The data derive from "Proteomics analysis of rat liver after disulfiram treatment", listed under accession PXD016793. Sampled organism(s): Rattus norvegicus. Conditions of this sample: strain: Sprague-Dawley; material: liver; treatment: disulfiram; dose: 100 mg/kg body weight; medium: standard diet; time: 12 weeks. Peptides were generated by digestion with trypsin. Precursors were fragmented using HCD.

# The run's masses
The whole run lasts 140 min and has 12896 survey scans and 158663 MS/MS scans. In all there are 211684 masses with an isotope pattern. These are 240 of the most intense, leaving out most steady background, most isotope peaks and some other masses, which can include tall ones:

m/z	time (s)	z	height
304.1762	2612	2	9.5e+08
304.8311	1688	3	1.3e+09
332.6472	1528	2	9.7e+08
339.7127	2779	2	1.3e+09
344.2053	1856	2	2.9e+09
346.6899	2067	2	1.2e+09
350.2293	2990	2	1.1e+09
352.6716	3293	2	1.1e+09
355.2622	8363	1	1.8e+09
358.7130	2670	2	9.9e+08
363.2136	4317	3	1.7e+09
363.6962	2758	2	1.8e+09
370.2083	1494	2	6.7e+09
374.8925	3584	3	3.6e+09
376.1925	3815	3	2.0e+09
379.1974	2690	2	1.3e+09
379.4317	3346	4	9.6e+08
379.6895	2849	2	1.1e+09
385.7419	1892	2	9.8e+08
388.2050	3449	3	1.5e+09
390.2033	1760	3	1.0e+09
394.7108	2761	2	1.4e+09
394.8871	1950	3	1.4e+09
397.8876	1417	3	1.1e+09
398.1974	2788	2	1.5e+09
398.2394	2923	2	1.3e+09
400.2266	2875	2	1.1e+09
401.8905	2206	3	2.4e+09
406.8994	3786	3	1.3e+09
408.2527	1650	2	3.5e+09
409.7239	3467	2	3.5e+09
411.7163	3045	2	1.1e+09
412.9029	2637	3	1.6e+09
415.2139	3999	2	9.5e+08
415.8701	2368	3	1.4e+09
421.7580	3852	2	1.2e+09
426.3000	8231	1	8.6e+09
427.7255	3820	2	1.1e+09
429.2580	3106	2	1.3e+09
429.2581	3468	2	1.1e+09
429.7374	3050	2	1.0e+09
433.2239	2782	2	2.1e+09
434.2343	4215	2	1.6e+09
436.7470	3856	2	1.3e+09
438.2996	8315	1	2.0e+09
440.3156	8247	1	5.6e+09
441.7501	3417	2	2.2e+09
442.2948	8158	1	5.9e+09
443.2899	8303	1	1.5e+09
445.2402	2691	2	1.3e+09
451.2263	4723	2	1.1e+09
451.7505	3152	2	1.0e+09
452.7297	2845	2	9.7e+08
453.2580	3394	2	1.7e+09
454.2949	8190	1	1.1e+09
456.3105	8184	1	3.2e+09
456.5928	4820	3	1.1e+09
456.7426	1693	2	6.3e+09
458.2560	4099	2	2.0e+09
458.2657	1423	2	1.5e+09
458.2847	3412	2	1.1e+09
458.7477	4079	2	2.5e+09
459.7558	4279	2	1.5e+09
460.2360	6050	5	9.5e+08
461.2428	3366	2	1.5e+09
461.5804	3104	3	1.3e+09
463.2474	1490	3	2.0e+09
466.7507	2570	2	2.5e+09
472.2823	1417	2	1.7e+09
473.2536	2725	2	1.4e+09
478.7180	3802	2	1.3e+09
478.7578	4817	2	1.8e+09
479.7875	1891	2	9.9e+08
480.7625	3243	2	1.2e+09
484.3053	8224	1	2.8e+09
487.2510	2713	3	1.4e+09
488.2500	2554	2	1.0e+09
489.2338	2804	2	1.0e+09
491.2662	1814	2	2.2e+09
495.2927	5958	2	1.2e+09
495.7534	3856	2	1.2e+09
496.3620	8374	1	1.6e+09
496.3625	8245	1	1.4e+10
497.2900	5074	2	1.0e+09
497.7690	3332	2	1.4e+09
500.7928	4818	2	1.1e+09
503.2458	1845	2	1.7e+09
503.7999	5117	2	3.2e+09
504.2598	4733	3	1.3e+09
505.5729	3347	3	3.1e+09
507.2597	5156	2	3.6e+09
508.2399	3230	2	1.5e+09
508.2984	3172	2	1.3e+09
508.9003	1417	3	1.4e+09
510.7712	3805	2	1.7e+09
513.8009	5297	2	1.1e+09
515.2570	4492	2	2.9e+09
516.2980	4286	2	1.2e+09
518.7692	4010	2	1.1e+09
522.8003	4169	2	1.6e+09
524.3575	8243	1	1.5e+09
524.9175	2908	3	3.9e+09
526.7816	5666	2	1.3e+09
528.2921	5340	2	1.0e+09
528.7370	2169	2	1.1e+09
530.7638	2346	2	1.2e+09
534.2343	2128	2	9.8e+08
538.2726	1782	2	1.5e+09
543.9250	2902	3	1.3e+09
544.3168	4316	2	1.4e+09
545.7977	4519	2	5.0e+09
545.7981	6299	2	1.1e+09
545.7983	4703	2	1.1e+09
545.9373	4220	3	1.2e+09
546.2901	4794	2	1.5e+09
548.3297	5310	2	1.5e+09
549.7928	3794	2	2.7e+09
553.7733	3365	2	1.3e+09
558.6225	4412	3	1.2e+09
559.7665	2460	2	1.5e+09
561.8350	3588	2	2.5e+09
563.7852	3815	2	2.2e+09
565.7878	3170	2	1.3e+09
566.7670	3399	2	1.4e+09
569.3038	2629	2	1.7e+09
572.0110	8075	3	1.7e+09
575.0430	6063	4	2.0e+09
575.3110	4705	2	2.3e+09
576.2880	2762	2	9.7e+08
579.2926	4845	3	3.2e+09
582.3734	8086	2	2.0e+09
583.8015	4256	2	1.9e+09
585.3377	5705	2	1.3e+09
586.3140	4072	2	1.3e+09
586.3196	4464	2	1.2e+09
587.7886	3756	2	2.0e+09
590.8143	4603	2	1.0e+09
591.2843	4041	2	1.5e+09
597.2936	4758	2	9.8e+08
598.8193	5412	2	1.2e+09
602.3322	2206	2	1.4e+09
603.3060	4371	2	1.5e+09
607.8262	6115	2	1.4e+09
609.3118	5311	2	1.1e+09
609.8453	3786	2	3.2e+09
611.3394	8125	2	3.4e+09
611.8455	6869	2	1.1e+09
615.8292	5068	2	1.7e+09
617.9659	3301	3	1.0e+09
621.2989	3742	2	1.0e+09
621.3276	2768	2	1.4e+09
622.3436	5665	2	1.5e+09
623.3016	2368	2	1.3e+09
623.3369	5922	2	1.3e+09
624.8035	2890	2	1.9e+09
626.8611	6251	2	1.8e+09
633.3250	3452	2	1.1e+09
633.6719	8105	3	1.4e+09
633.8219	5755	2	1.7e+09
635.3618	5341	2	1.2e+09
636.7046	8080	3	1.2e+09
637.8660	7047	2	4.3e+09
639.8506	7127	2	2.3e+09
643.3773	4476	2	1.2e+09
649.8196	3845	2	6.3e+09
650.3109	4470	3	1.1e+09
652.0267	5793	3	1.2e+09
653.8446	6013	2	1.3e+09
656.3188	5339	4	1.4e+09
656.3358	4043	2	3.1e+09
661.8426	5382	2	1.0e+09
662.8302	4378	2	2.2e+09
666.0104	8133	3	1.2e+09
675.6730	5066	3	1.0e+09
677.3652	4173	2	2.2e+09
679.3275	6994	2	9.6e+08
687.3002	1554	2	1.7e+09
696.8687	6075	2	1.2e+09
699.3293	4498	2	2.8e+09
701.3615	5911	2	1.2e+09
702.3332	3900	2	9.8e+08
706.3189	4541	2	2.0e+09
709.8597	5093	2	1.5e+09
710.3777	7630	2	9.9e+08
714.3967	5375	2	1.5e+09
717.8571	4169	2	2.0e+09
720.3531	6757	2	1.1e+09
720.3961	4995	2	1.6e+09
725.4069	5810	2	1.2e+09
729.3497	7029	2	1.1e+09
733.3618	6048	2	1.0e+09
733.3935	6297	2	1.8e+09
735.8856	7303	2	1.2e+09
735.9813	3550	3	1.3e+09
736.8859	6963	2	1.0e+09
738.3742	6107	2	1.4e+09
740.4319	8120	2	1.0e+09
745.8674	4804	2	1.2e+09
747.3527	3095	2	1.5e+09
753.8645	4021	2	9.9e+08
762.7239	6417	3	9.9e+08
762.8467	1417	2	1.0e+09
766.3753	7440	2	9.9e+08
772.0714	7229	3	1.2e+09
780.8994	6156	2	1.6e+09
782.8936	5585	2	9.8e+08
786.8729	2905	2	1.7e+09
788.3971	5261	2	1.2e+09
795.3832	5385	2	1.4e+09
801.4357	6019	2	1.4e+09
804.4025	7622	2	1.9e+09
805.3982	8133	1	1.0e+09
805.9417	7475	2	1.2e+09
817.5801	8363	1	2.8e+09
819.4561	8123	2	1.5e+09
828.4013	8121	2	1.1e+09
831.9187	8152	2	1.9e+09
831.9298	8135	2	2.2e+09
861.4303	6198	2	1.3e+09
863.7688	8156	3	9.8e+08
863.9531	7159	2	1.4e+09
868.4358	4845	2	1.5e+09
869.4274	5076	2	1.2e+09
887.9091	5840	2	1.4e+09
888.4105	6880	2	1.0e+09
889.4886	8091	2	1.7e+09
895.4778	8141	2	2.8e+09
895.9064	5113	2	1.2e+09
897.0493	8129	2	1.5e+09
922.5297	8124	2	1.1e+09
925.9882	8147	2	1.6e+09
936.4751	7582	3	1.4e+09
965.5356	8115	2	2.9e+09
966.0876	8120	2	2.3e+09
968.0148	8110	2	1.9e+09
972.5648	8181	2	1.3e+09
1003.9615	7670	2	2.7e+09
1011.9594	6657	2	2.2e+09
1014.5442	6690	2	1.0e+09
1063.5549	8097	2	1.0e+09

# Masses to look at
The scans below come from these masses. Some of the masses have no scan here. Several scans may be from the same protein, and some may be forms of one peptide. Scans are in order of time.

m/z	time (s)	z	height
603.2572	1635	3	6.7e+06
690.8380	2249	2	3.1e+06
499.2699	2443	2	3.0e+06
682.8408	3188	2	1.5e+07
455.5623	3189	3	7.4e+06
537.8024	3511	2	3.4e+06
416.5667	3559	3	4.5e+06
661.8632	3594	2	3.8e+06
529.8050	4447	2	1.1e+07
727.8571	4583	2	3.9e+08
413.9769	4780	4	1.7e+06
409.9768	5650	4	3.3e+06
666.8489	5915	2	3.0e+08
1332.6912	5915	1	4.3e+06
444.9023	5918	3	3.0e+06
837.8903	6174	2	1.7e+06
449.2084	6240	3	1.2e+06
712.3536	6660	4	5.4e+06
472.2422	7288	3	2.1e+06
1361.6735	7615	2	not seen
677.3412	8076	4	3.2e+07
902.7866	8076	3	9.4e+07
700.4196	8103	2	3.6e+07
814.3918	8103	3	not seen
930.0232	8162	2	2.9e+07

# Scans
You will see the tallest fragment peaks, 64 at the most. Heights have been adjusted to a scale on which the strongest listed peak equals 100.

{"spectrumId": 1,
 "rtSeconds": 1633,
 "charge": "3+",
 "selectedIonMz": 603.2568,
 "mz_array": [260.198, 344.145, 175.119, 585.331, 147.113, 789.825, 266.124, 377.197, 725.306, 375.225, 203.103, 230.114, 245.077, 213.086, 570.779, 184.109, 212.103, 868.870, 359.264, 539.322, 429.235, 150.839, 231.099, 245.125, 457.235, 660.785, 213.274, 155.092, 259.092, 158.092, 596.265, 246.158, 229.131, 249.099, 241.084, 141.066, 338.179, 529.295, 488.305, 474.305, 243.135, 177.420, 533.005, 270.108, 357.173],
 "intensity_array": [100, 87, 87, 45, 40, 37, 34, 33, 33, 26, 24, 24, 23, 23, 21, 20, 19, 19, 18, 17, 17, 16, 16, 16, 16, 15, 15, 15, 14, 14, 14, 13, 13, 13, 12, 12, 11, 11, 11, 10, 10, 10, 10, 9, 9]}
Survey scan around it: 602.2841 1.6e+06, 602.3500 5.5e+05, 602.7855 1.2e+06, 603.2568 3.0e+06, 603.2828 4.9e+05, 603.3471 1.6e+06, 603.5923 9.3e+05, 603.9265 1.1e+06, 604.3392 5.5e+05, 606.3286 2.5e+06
What each peak is: 158.092 = y(1)-NH3, 175.119 = y(1), 212.103 = b(3)-H2O, 230.114 = b(3), 338.179 = y(5)++, 596.265 = y(9)++, 660.785 = y(10)++, 725.306 = y(11)++, 789.825 = y(12)++, 868.870 = y(14)++
Candidate: AGTEEEEEEEEQSRR [99%]
From: Proteasome assembly chaperone 1 (Psmg1, A6KPT1)

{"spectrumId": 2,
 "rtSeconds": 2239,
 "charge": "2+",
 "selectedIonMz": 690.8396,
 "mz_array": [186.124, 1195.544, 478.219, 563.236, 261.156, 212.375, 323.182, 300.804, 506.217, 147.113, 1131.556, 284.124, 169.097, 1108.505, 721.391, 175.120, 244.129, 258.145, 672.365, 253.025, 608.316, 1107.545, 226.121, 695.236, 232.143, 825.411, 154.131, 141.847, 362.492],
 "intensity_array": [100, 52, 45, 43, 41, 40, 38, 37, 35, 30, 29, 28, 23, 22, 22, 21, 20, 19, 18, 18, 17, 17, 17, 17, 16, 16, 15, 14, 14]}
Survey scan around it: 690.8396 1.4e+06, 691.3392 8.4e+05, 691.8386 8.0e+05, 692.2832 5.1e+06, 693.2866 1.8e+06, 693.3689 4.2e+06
What each peak is: 147.113 = y(1), 169.097 = b(2)-NH3, 186.124 = b(2), 244.129 = y(2)-NH3, 261.156 = y(2), 608.316 = y(5), 721.391 = y(6), 1108.505 = y(9), 1131.556 = y(10)-CH4SO, 1195.544 = y(10)
Candidate: GKSEEEIM(ox)SINK [99%]
From: Carboxylic ester hydrolase (Ces2h, Q32Q55)

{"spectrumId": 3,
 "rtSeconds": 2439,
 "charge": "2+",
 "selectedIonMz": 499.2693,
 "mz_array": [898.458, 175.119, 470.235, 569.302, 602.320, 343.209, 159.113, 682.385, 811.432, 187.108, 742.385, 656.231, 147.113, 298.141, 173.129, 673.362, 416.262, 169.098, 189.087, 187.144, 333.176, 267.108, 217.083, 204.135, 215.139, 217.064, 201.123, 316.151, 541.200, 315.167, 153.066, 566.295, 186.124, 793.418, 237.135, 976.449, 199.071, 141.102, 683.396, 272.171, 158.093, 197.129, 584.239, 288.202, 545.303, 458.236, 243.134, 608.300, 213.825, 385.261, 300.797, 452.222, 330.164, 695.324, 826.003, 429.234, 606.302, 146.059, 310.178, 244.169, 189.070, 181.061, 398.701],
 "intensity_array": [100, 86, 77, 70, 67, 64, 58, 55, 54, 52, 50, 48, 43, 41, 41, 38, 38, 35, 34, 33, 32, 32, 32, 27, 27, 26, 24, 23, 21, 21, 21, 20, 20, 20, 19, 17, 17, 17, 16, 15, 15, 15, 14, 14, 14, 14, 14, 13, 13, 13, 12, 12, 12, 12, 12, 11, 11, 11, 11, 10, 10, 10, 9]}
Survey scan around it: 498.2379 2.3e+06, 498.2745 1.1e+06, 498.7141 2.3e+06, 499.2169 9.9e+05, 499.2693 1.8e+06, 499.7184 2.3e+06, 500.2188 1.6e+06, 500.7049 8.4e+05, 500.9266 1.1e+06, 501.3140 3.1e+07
What each peak is: 147.113 = y(1), 159.113 = a(2), 169.098 = b(2)-H2O, 187.108 = b(2), 298.141 = b(3)-H2O, 316.151 = b(3), 608.300 = b(7)-H2O, 682.385 = y(7), 793.418 = y(8)-H2O, 811.432 = y(8), 898.458 = y(9)
Candidate: VSEGPVGPQK [99%]
From: Neuronatin, isoform CRA_b (Nnat, A6JWU0)

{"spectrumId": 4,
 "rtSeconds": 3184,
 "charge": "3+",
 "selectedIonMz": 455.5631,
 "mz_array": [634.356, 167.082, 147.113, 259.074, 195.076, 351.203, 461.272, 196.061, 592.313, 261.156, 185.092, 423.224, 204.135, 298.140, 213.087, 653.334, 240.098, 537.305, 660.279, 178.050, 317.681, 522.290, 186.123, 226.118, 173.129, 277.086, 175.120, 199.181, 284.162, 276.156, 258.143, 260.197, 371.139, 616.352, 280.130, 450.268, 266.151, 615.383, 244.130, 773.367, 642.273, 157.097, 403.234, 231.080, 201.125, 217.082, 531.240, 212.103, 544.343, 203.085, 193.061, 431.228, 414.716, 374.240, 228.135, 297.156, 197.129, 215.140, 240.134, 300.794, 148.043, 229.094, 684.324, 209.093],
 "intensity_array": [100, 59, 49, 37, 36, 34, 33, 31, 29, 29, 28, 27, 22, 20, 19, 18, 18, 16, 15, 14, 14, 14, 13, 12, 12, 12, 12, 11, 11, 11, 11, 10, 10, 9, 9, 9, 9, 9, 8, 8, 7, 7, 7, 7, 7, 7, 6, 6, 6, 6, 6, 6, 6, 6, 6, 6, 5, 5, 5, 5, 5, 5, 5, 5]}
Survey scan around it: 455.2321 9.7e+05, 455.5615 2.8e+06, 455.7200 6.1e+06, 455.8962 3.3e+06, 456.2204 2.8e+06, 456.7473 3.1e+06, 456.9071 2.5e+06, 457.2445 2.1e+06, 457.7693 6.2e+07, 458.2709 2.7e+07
Against scan 2, this peptide measures about 16.00 Da lighter. The peaks in common include scan 2's b(2), y(1) and y(2). Moved by the same mass: scan 2's y(5) to 592.313.
What each peak is: 147.113 = y(1), 186.123 = b(2), 244.130 = y(2)-NH3, 261.156 = y(2), 374.240 = y(3), 461.272 = y(4), 531.240 = b(5), 592.313 = y(5), 642.273 = b(6)-H2O, 660.279 = b(6), 773.367 = b(7)
Candidate: GKSEEEIMSINK [99%]
From: Carboxylic ester hydrolase (Ces2h, Q32Q55)

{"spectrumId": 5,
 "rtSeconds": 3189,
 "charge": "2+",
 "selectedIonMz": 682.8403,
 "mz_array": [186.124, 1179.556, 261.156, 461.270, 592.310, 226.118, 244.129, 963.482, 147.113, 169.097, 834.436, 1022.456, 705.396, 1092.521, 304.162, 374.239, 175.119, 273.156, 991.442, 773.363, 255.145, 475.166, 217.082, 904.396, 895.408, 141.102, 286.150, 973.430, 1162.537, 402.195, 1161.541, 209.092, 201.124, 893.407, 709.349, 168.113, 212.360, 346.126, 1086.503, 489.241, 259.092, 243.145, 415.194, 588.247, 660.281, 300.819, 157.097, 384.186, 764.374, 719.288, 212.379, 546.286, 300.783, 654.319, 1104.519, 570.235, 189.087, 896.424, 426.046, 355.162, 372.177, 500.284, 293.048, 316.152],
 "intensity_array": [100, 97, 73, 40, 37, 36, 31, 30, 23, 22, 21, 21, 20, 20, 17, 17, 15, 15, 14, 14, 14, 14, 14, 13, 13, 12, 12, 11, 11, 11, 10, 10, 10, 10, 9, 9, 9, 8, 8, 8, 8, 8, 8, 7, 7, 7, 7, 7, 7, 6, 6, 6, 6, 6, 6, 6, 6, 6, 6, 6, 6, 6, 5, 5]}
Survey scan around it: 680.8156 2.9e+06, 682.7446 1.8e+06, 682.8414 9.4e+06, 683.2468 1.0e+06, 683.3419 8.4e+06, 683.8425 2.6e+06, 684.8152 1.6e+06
The same neutral mass as scan 4, at another charge and at about the same time. Shared peaks include that scan's b(2), b(6), b(7), y(1), y(2), y(3), y(4) and y(5).
What each peak is: 147.113 = y(1), 168.113 = b(2)-H2O, 169.097 = b(2)-NH3, 186.124 = b(2), 189.087 = int SE-CO, 201.124 = int SI, 217.082 = int SE, 243.145 = y(2)-H2O, 244.129 = y(2)-NH3, 255.145 = b(3)-H2O, 259.092 = int EE, 261.156 = y(2), 273.156 = b(3), 346.126 = int SEE, 372.177 = int EEI, 374.239 = y(3), 384.186 = b(4)-H2O, 402.195 = b(4), 461.270 = y(4), 475.166 = int SEEE, 592.310 = y(5), 654.319 = y(11)++, 660.281 = b(6), 705.396 = y(6), 773.363 = b(7), 834.436 = y(7), 904.396 = b(8), 963.482 = y(8), 973.430 = b(9)-H2O, 991.442 = b(9), 1086.503 = b(10)-H2O, 1092.521 = y(9), 1104.519 = b(10), 1161.541 = y(10)-H2O, 1162.537 = y(10)-NH3, 1179.556 = y(10)
Candidate: GKSEEEIMSINK [99%]
From: Carboxylic ester hydrolase (Ces2h, Q32Q55)

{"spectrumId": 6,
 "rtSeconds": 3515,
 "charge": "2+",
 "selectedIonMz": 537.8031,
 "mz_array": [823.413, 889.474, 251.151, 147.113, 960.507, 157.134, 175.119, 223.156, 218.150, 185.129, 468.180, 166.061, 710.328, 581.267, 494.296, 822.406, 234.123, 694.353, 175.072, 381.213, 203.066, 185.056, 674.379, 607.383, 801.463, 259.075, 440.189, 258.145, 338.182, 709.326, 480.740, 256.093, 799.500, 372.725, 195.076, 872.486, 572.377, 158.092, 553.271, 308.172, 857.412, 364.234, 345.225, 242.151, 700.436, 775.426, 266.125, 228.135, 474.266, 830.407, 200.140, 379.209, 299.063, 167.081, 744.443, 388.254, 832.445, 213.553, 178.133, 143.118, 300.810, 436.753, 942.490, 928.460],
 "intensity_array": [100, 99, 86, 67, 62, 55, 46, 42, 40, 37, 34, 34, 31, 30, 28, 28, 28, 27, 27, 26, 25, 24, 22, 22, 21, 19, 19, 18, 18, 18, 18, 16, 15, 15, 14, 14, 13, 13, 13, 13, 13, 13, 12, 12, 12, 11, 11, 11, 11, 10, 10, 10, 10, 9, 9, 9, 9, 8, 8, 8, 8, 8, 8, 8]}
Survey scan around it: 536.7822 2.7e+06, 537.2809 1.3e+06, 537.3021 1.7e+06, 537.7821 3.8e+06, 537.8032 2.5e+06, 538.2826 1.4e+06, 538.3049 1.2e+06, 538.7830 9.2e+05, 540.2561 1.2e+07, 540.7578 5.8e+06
What each peak is: 147.113 = y(1), 258.145 = y(2)-NH3, 259.075 = b(2)-NH3, 388.254 = y(3), 572.377 = y(5), 700.436 = y(6), 799.500 = y(7)
Candidate: QM(ox)VQAILQK [85%]
From: Carboxylic ester hydrolase (Ces2h, Q32Q55)

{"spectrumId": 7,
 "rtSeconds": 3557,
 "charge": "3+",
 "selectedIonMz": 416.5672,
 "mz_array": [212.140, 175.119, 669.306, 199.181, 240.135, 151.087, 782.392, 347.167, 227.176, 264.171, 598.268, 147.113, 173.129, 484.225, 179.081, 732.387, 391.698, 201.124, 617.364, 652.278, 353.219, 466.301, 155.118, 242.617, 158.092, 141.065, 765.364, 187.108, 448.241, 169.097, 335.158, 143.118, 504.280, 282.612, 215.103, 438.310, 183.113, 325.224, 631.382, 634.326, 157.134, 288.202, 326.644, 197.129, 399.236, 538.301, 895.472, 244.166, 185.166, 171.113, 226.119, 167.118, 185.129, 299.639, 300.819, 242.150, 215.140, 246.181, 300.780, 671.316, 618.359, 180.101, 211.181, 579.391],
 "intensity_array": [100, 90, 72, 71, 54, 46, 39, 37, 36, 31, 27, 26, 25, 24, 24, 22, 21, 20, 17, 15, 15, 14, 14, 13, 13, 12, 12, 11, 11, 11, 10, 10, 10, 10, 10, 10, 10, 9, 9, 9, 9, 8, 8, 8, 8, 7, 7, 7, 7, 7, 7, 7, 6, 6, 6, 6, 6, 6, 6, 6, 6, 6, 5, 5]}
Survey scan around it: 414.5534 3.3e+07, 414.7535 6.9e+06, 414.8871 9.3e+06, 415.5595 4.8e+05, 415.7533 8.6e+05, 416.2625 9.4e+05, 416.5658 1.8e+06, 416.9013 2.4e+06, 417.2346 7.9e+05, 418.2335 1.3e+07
What each peak is: 141.065 = b(2), 155.118 = int T(-h2o)V-CO, 157.134 = int IA-CO, 158.092 = y(1)-NH3, 175.119 = y(1), 183.113 = int T(-h2o)V, 185.129 = int IA, 199.181 = int II-CO, 212.140 = a(3), 227.176 = int II, 240.135 = b(3), 242.617 = y(4)++, 299.639 = y(5)++, 325.224 = a(4), 326.644 = y(6)-NH3++, 335.158 = y(6)++, 347.167 = y(3), 353.219 = b(4), 391.698 = y(7)++, 438.310 = a(5), 448.241 = y(8)++, 466.301 = b(5), 484.225 = y(4), 579.391 = b(6), 598.268 = y(5), 652.278 = y(6)-NH3, 669.306 = y(6), 765.364 = y(7)-NH3, 782.392 = y(7), 895.472 = y(8)
Candidate: GT(-h2o)VIIIANHGDR [80%]
From: UTP--glucose-1-phosphate uridylyltransferase (Ugp2, A0A9K3Y8H8), if the peptide is right

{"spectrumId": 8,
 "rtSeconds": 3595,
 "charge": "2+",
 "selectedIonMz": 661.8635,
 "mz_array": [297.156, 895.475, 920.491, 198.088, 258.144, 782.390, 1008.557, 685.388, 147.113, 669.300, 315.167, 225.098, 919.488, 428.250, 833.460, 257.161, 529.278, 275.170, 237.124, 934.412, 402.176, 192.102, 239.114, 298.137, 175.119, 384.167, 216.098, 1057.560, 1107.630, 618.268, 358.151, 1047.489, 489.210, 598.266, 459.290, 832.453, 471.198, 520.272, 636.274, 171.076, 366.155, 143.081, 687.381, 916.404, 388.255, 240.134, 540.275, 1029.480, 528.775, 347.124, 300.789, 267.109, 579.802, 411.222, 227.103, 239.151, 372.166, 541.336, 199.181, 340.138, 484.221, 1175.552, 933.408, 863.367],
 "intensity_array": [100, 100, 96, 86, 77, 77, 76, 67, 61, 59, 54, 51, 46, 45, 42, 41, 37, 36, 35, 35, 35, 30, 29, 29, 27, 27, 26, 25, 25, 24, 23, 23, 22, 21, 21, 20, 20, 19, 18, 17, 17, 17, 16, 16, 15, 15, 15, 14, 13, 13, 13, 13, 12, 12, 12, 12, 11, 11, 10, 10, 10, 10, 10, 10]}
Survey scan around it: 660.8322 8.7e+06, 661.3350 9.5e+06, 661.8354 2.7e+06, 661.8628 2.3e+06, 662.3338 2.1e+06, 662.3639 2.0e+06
What each peak is: 175.119 = y(1), 198.088 = b(2)-H2O, 216.098 = b(2), 297.156 = b(3)-H2O, 315.167 = b(3), 428.250 = b(4), 484.221 = y(4), 541.336 = b(5), 598.266 = y(5), 669.300 = y(6), 782.390 = y(7), 895.475 = y(8), 1008.557 = y(9), 1107.630 = y(10)
Candidate: (cam)-GTVIIIANHGDR [65%]
From: UTP--glucose-1-phosphate uridylyltransferase (Ugp2, A0A9K3Y8H8), if the peptide is right

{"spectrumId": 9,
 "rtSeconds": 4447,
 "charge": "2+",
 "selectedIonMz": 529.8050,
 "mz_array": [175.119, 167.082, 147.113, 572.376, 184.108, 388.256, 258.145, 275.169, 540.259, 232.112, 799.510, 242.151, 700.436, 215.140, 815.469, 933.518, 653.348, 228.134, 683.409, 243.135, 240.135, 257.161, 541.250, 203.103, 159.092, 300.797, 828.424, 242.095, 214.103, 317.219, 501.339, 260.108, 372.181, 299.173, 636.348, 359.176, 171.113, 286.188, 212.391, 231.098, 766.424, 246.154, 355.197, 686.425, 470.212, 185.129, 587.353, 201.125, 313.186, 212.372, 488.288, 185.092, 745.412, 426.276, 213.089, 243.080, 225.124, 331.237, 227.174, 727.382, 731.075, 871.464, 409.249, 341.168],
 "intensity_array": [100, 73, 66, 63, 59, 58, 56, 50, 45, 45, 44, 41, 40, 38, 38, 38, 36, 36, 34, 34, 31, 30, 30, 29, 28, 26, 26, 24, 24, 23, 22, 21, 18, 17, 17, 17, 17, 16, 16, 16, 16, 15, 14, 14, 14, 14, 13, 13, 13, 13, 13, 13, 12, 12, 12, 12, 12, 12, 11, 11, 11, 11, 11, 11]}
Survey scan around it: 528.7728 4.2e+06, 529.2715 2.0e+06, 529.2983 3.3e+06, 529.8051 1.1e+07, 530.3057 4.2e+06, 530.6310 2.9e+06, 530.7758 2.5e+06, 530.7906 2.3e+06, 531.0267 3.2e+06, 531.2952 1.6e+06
Compared with scan 6, the neutral mass is about 16.00 Da lighter. Shared peaks include scan 6's y(1), y(3), y(5), y(6) and y(7).
What each peak is: 147.113 = y(1), 185.129 = int AI, 227.174 = int IL, 228.134 = int VQ, 232.112 = a(2), 242.095 = b(2)-H2O, 242.151 = int LQ, 243.080 = b(2)-NH3, 257.161 = y(2)-H2O, 258.145 = y(2)-NH3, 260.108 = b(2), 275.169 = y(2), 299.173 = int VQA, 313.186 = int QAI, 341.168 = b(3)-H2O, 359.176 = b(3), 388.256 = y(3), 470.212 = b(4)-NH3, 501.339 = y(4), 540.259 = b(5)-H2O, 541.250 = b(5)-NH3, 572.376 = y(5), 653.348 = b(6)-H2O, 683.409 = y(6)-NH3, 700.436 = y(6), 766.424 = b(7)-H2O, 799.510 = y(7)
Candidate: QMVQAILQK [99%]
From: Carboxylic ester hydrolase (Ces2h, Q32Q55)

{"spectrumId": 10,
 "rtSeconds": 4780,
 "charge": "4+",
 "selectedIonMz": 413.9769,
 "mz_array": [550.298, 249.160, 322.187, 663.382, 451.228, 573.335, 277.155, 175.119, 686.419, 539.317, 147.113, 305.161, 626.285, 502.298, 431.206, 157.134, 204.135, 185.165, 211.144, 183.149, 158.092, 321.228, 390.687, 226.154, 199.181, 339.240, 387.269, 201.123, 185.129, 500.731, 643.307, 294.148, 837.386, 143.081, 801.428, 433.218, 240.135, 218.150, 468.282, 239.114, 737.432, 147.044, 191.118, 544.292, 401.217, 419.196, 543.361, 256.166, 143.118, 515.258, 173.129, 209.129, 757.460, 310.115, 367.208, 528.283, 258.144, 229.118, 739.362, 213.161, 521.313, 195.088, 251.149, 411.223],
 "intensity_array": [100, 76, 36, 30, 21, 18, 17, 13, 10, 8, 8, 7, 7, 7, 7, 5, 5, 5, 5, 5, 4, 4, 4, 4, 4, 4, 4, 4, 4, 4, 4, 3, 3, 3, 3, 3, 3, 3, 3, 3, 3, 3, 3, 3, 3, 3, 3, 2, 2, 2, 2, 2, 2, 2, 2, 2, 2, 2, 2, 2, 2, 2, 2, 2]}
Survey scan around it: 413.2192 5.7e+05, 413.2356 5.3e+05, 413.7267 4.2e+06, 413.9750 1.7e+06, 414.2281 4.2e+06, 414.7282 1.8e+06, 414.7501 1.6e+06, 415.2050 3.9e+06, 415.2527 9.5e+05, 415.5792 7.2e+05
What each peak is: 147.113 = y(1), 294.148 = y(2), 367.208 = y(3)-CH4SO, 401.217 = y(7)++, 431.206 = y(3), 544.292 = y(4), 626.285 = b(6), 737.432 = y(7)-CH4SO, 801.428 = y(7)
Candidate: TTHTGQILGSLIHM(ox)K [90%]
From: Carboxylic ester hydrolase (Ces2h, Q32Q55)

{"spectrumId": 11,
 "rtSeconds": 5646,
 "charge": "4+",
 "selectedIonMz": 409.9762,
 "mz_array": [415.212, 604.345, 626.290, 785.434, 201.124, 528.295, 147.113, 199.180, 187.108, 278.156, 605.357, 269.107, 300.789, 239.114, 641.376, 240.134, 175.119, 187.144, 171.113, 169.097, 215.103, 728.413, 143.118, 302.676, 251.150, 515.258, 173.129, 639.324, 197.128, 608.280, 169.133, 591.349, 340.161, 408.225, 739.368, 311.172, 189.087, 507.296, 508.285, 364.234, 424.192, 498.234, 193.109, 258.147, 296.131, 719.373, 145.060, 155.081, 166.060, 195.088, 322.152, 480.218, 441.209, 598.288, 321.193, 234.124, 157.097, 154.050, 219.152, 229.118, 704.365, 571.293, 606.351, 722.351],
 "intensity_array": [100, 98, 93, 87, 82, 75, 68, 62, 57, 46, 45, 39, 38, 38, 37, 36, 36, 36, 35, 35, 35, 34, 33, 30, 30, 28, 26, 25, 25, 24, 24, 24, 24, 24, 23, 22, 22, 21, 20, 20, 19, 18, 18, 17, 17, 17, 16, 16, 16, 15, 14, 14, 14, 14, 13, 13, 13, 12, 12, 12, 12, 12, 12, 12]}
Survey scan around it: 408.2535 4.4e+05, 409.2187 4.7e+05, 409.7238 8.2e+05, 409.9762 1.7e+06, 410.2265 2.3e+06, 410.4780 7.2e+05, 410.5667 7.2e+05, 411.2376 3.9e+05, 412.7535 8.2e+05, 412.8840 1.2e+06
Compared with scan 10, the neutral mass is about 16.00 Da lighter. Recurring here: scan 10's b(6) and y(1). Moved by the same mass: that scan's y(3) to 415.212, y(4) to 528.295, y(7) to 785.434.
What each peak is: 147.113 = y(1), 240.134 = int LGS-H2O, 258.147 = int LGS, 278.156 = y(2), 321.193 = y(5)++, 322.152 = b(3)-H2O, 340.161 = b(3), 364.234 = int LIH, 415.212 = y(3), 424.192 = int HTGQ, 441.209 = b(4), 480.218 = b(5)-H2O, 498.234 = b(5), 528.295 = y(4), 608.280 = b(6)-H2O, 626.290 = b(6), 641.376 = y(5), 722.351 = b(7)-NH3, 728.413 = y(6), 739.368 = b(7), 785.434 = y(7)
Candidate: TTHTGQILGSLIHMK [99%]
From: Carboxylic ester hydrolase (Ces2h, Q32Q55)

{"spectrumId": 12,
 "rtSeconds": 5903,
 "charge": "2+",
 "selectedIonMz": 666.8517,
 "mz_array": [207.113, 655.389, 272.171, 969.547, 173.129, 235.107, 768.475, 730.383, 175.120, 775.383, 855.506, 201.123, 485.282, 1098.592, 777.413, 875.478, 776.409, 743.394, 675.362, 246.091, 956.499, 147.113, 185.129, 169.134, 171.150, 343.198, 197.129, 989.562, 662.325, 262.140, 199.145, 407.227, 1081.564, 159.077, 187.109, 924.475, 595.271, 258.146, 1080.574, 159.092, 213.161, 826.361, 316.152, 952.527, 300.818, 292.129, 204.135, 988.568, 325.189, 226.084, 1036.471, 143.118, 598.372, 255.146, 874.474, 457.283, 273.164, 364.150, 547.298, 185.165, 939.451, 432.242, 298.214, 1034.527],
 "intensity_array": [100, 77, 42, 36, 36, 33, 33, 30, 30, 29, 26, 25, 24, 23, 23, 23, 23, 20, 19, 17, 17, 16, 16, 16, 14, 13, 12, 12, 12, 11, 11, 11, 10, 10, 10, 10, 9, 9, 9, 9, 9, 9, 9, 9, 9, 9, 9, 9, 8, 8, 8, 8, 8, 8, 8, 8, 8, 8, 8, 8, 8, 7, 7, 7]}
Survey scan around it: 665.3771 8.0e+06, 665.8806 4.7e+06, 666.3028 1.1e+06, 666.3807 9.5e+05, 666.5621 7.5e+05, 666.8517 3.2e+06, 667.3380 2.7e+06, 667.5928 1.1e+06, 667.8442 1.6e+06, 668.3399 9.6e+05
What each peak is: 169.134 = int VP-CO, 173.129 = int SL-CO, 175.120 = y(1), 197.129 = int VP, 201.123 = int SL, 207.113 = a(2), 235.107 = b(2), 255.146 = y(2)-NH3, 258.146 = int SLG, 272.171 = y(2), 364.150 = b(3), 485.282 = y(4), 598.372 = y(5), 655.389 = y(6), 768.475 = y(7), 855.506 = y(8), 952.527 = y(9)-NH3, 969.547 = y(9), 1080.574 = y(10)-H2O, 1081.564 = y(10)-NH3, 1098.592 = y(10)
Candidate: SFENSLGINVPR [99%]
From: UTP--glucose-1-phosphate uridylyltransferase (Ugp2, A0A9K3Y8H8)

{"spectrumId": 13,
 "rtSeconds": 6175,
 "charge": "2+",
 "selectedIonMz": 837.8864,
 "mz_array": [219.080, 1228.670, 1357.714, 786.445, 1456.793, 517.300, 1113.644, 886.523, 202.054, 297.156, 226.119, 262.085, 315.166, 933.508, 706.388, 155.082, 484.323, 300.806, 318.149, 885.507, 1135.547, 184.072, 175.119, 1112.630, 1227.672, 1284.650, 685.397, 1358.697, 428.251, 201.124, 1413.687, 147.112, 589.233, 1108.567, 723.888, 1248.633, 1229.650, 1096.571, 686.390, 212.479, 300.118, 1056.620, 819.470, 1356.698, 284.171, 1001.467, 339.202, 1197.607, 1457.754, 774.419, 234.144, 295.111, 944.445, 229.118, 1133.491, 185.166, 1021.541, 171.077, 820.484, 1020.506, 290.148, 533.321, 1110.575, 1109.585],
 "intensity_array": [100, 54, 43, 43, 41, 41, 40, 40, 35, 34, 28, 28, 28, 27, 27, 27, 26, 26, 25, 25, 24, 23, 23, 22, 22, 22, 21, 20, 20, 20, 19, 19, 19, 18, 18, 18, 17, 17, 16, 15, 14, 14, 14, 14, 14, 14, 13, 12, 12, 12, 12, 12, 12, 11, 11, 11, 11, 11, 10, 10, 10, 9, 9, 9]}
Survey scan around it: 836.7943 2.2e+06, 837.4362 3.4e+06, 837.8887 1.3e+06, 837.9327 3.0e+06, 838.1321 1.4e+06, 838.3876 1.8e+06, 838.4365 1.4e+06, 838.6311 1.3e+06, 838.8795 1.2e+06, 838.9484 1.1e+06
What each peak is: 175.119 = y(1), 262.085 = b(2), 706.388 = y(6), 819.470 = y(7), 933.508 = y(8), 1096.571 = y(9), 1197.607 = y(10), 1284.650 = y(11), 1413.687 = y(12)
Candidate: TC(cam)ESTYNLSSPFLR [90%]
From: Proteasome assembly chaperone 1 (Psmg1, A6KPT1)

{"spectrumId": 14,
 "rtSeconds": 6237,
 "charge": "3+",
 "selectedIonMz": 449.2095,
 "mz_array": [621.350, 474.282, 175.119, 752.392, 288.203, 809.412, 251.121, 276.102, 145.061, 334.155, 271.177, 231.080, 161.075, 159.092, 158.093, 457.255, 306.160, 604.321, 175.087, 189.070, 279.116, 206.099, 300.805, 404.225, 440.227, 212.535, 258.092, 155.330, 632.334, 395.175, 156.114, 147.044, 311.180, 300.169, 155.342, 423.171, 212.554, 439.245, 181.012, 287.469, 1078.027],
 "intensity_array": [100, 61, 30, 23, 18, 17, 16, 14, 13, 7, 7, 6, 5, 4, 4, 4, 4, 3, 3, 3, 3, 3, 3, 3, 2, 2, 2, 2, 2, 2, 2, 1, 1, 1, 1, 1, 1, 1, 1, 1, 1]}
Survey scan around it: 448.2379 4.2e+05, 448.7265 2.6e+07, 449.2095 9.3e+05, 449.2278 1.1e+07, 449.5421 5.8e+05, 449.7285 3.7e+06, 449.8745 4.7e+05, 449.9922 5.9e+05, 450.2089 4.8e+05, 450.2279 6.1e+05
What each peak is: none
Candidate: no peptide assigned
A peptide near this m/z would explain some peaks: SGMFWLR [z=2] - 145.061 = b(2), 175.119 = y(1), 276.102 = b(3), 288.203 = y(2), 423.171 = b(4), 474.282 = y(3), 621.350 = y(4), 752.392 = y(5), 809.412 = y(6)

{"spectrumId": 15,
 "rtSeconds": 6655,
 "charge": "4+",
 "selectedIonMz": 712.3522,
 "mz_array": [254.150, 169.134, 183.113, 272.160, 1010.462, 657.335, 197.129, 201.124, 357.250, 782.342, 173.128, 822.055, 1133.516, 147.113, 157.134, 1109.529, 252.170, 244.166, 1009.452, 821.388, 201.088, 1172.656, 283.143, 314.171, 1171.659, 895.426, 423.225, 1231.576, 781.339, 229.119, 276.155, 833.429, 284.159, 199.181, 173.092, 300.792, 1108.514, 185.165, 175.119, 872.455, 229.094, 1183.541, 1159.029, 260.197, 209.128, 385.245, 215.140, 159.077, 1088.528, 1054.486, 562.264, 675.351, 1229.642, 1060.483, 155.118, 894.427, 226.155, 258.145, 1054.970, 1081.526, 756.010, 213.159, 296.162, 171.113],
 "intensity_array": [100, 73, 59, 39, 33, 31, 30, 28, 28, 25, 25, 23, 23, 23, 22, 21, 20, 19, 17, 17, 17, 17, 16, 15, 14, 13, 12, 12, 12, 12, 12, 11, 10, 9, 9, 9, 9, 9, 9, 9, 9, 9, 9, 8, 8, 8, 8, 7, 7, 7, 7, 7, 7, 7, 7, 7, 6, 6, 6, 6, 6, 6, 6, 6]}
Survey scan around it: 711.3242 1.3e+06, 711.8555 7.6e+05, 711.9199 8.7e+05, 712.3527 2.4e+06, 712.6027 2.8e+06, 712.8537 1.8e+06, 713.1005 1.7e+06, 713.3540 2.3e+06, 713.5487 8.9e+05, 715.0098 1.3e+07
What each peak is: none
Candidate: none found

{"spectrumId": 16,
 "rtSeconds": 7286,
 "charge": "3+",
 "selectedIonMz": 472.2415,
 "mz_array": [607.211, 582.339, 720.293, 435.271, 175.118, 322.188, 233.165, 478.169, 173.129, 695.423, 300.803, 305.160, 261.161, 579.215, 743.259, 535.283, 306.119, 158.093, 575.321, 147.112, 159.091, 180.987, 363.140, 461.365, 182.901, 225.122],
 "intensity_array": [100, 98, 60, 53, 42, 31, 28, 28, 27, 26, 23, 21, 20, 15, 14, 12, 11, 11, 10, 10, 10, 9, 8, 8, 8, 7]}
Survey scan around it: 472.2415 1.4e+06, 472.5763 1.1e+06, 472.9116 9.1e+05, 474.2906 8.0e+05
What each peak is: 158.093 = y(1)-NH3, 175.118 = y(1), 233.165 = int LF-CO, 261.161 = int LF, 305.160 = y(2)-NH3, 306.119 = b(3), 322.188 = y(2), 363.140 = b(4), 435.271 = y(3), 478.169 = b(5), 579.215 = a(6), 582.339 = y(4), 607.211 = b(6), 695.423 = y(5), 720.293 = b(7)
Candidate: AD(-h2o)HGDEILFIFR [80%]; else ADHGD(-h2o)EILFIFR [5%]
Same sequence; the site is what is uncertain.
From: Carboxylic ester hydrolase (Ces2h, Q32Q55)

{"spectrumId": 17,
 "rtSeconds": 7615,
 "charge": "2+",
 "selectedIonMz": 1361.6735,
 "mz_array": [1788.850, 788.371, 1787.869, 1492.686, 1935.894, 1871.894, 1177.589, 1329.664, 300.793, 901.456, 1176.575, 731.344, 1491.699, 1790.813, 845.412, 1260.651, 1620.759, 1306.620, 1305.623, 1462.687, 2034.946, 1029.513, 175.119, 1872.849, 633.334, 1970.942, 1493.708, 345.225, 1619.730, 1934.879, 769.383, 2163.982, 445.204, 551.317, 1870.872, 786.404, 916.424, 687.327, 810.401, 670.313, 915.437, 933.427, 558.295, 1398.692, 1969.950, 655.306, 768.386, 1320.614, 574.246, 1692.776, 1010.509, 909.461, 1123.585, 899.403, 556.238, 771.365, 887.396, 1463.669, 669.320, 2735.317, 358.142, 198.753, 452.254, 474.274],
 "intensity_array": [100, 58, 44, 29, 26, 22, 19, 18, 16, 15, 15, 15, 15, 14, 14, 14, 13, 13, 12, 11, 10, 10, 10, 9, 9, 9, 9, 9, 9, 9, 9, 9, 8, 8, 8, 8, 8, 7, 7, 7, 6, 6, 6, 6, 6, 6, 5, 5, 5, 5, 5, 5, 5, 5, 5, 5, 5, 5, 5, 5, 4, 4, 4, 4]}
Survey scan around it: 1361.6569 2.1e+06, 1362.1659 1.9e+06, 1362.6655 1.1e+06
What each peak is: 452.254 = y(4), 551.317 = y(5), 633.334 = b(5), 810.401 = y(8), 845.412 = b(7), 909.461 = y(9), 1010.509 = y(10), 1123.585 = y(11), 1260.651 = y(12), 1329.664 = b(11)-H2O, 1398.692 = b(12)-CH4SO, 1462.687 = b(12)
Candidate: RFESIPDM(ox)LELDHLTVSGDVTFGK [90%]
From: UTP--glucose-1-phosphate uridylyltransferase (Ugp2, A0A9K3Y8H8)

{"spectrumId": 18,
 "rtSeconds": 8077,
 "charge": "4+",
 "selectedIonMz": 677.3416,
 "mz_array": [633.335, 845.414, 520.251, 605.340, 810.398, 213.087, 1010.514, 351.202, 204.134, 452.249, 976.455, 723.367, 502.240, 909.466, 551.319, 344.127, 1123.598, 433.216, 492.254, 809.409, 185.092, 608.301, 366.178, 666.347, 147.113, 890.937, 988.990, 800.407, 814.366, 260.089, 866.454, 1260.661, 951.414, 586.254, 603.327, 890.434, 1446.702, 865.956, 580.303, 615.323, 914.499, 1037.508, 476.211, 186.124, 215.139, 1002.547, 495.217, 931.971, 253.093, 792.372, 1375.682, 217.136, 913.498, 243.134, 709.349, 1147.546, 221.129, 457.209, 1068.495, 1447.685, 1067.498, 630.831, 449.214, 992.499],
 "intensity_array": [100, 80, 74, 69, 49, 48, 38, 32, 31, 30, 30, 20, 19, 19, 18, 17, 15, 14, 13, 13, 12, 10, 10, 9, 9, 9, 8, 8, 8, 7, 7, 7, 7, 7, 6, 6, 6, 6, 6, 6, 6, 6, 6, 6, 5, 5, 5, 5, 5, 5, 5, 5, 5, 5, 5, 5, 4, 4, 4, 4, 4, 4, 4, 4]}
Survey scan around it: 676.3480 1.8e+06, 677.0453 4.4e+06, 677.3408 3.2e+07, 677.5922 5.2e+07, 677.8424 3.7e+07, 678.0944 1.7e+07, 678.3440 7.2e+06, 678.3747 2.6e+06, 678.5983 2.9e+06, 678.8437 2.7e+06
Against scan 17, the neutral mass is about 16.00 Da lighter. Shared peaks include that scan's b(7), y(4), y(5), y(8), y(9), y(10), y(11) and y(12). Moved by the same mass: scan 17's b(12) to 1446.702.
What each peak is: 147.113 = y(1), 185.092 = int PD-CO, 186.124 = y(2)-H2O, 204.134 = y(2), 213.087 = int PD, 215.139 = int LT, 243.134 = int LE, 253.093 = int DH, 260.089 = int SGD, 344.127 = int PDM, 351.202 = y(3), 366.178 = int LDH, 433.216 = b(3), 452.249 = y(4), 457.209 = int IPDM, 492.254 = a(4), 495.217 = int ELDH, 502.240 = b(4)-H2O, 520.251 = b(4), 551.319 = y(5), 586.254 = int PDMLE, 605.340 = a(5), 615.323 = b(5)-H2O, 630.831 = y(12)++, 633.335 = b(5), 666.347 = y(6), 723.367 = y(7), 792.372 = b(13)++, 800.407 = y(15)-H2O++, 809.409 = y(15)++, 810.398 = y(8), 845.414 = b(7), 865.956 = y(16)++, 866.454 = y(16)++ 13C, 890.434 = b(15)-H2O++, 890.937 = b(15)-NH3++, 909.466 = y(9), 976.455 = b(8), 988.990 = y(18)++, 992.499 = b(17)++, 1010.514 = y(10), 1037.508 = y(19)++, 1123.598 = y(11), 1260.661 = y(12), 1375.682 = y(13), 1446.702 = b(12)
Candidate: RFESIPDMLELDHLTVSGDVTFGK [99%]
From: UTP--glucose-1-phosphate uridylyltransferase (Ugp2, A0A9K3Y8H8)

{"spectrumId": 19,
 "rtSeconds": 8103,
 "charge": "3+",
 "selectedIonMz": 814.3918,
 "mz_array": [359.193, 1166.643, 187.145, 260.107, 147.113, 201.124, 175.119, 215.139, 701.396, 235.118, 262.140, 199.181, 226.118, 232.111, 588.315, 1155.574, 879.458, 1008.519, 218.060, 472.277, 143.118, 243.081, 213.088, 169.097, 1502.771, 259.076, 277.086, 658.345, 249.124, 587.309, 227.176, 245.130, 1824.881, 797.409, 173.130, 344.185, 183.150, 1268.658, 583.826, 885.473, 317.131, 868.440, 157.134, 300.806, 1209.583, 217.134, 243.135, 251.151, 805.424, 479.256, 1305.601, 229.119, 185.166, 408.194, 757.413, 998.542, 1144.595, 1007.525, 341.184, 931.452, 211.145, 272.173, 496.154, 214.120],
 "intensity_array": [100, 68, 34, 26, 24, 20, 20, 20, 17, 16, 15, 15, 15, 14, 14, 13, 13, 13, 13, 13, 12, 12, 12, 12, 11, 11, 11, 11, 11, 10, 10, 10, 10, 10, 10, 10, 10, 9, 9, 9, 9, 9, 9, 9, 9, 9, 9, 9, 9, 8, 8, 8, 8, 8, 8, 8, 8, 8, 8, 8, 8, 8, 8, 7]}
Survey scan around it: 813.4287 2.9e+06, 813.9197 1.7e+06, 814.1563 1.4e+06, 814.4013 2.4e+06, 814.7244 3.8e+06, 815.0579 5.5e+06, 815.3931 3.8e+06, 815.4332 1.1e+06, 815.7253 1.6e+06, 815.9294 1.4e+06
What each peak is: 175.119 = y(1), 213.088 = b(2)-CH4SO, 259.076 = b(2)-H2O, 277.086 = b(2), 583.826 = y(10)++, 587.309 = y(4), 658.345 = y(5), 757.413 = y(6), 868.440 = y(7)-NH3, 885.473 = y(7), 1166.643 = y(10)
Candidate: EM(ox)M(ox)EDFTFVIPALQVAHFQR [90%]
From: Carboxylic ester hydrolase (Ces2h, Q32Q55)

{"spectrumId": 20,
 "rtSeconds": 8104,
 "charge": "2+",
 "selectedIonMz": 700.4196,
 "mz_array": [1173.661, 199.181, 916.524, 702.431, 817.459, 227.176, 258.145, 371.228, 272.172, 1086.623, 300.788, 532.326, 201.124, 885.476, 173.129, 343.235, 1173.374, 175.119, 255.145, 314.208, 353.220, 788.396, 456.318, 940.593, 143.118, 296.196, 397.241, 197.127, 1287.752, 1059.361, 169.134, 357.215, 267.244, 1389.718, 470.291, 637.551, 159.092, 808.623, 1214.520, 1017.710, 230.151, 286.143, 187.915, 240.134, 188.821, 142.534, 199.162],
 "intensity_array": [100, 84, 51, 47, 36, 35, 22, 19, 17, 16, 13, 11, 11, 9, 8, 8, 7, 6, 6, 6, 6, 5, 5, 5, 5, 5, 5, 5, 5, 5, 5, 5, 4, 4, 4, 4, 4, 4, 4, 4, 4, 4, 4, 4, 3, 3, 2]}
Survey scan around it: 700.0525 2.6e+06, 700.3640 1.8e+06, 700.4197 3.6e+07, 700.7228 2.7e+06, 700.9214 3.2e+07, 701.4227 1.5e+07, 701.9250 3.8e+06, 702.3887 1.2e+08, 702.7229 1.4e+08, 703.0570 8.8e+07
What each peak is: 173.129 = int IS-CO, 175.119 = y(1), 199.181 = a(2), 201.124 = int IS, 227.176 = b(2), 240.134 = int ISG-H2O, 255.145 = y(2)-NH3, 258.145 = int ISG, 272.172 = y(2), 286.143 = int DGI, 296.196 = b(3)-H2O, 314.208 = b(3), 343.235 = a(4), 353.220 = b(4)-H2O, 357.215 = int SGIV, 371.228 = b(4), 532.326 = y(4), 702.431 = y(6), 817.459 = y(7), 916.524 = y(8), 1086.623 = y(10), 1173.661 = y(11)
Candidate: IISGIVDGIFLPR [99%]
From: Carboxylic ester hydrolase (Ces2h, Q32Q55)

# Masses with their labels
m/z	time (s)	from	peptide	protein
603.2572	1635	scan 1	AGTEEEEEEEEQSRR	Psmg1
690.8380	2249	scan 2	GKSEEEIM(ox)SINK	Ces2h
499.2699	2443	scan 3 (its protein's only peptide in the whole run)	VSEGPVGPQK	Nnat (rests on one peptide)
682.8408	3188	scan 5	GKSEEEIMSINK	Ces2h
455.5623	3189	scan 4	GKSEEEIMSINK	Ces2h
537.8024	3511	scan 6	QM(ox)VQAILQK	Ces2h
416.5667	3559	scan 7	GT(-h2o)VIIIANHGDR (uncertain)	Ugp2, if the peptide is right
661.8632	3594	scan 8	(cam)-GTVIIIANHGDR (uncertain)	Ugp2, if the peptide is right
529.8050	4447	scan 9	QMVQAILQK	Ces2h
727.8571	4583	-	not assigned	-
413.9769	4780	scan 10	TTHTGQILGSLIHM(ox)K	Ces2h
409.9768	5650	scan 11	TTHTGQILGSLIHMK	Ces2h
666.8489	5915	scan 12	SFENSLGINVPR	Ugp2
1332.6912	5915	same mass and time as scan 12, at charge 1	SFENSLGINVPR	Ugp2
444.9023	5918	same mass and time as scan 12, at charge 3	SFENSLGINVPR	Ugp2
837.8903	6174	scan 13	TC(cam)ESTYNLSSPFLR	Psmg1
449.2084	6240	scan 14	not assigned	-
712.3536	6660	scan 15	not assigned	-
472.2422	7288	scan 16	AD(-h2o)HGDEILFIFR (site uncertain)	Ces2h
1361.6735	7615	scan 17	RFESIPDM(ox)LELDHLTVSGDVTFGK	Ugp2
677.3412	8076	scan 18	RFESIPDMLELDHLTVSGDVTFGK	Ugp2
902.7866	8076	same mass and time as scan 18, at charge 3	RFESIPDMLELDHLTVSGDVTFGK	Ugp2
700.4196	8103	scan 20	IISGIVDGIFLPR	Ces2h
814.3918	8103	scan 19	EM(ox)M(ox)EDFTFVIPALQVAHFQR	Ces2h
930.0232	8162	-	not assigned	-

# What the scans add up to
- Scans 1 and 13: 2 peptides of Proteasome assembly chaperone 1 (Psmg1, A6KPT1). These scans cover residues 16-30 and 178-191 of its 289 residues.
- Scans 2, 4, 5, 6, 9, 10, 11, 16, 19 and 20: 6 peptides of Carboxylic ester hydrolase (Ces2h, Q32Q55). These scans cover residues 34-48, 293-304, 308-320, 365-373, 408-427 and 454-465 of its 558 residues.
- Scans 12, 17 and 18: 2 peptides of UTP--glucose-1-phosphate uridylyltransferase (Ugp2, A0A9K3Y8H8). These scans cover residues 378-389 and 445-468 of its 508 residues. Scans 7 and 8 may belong here too.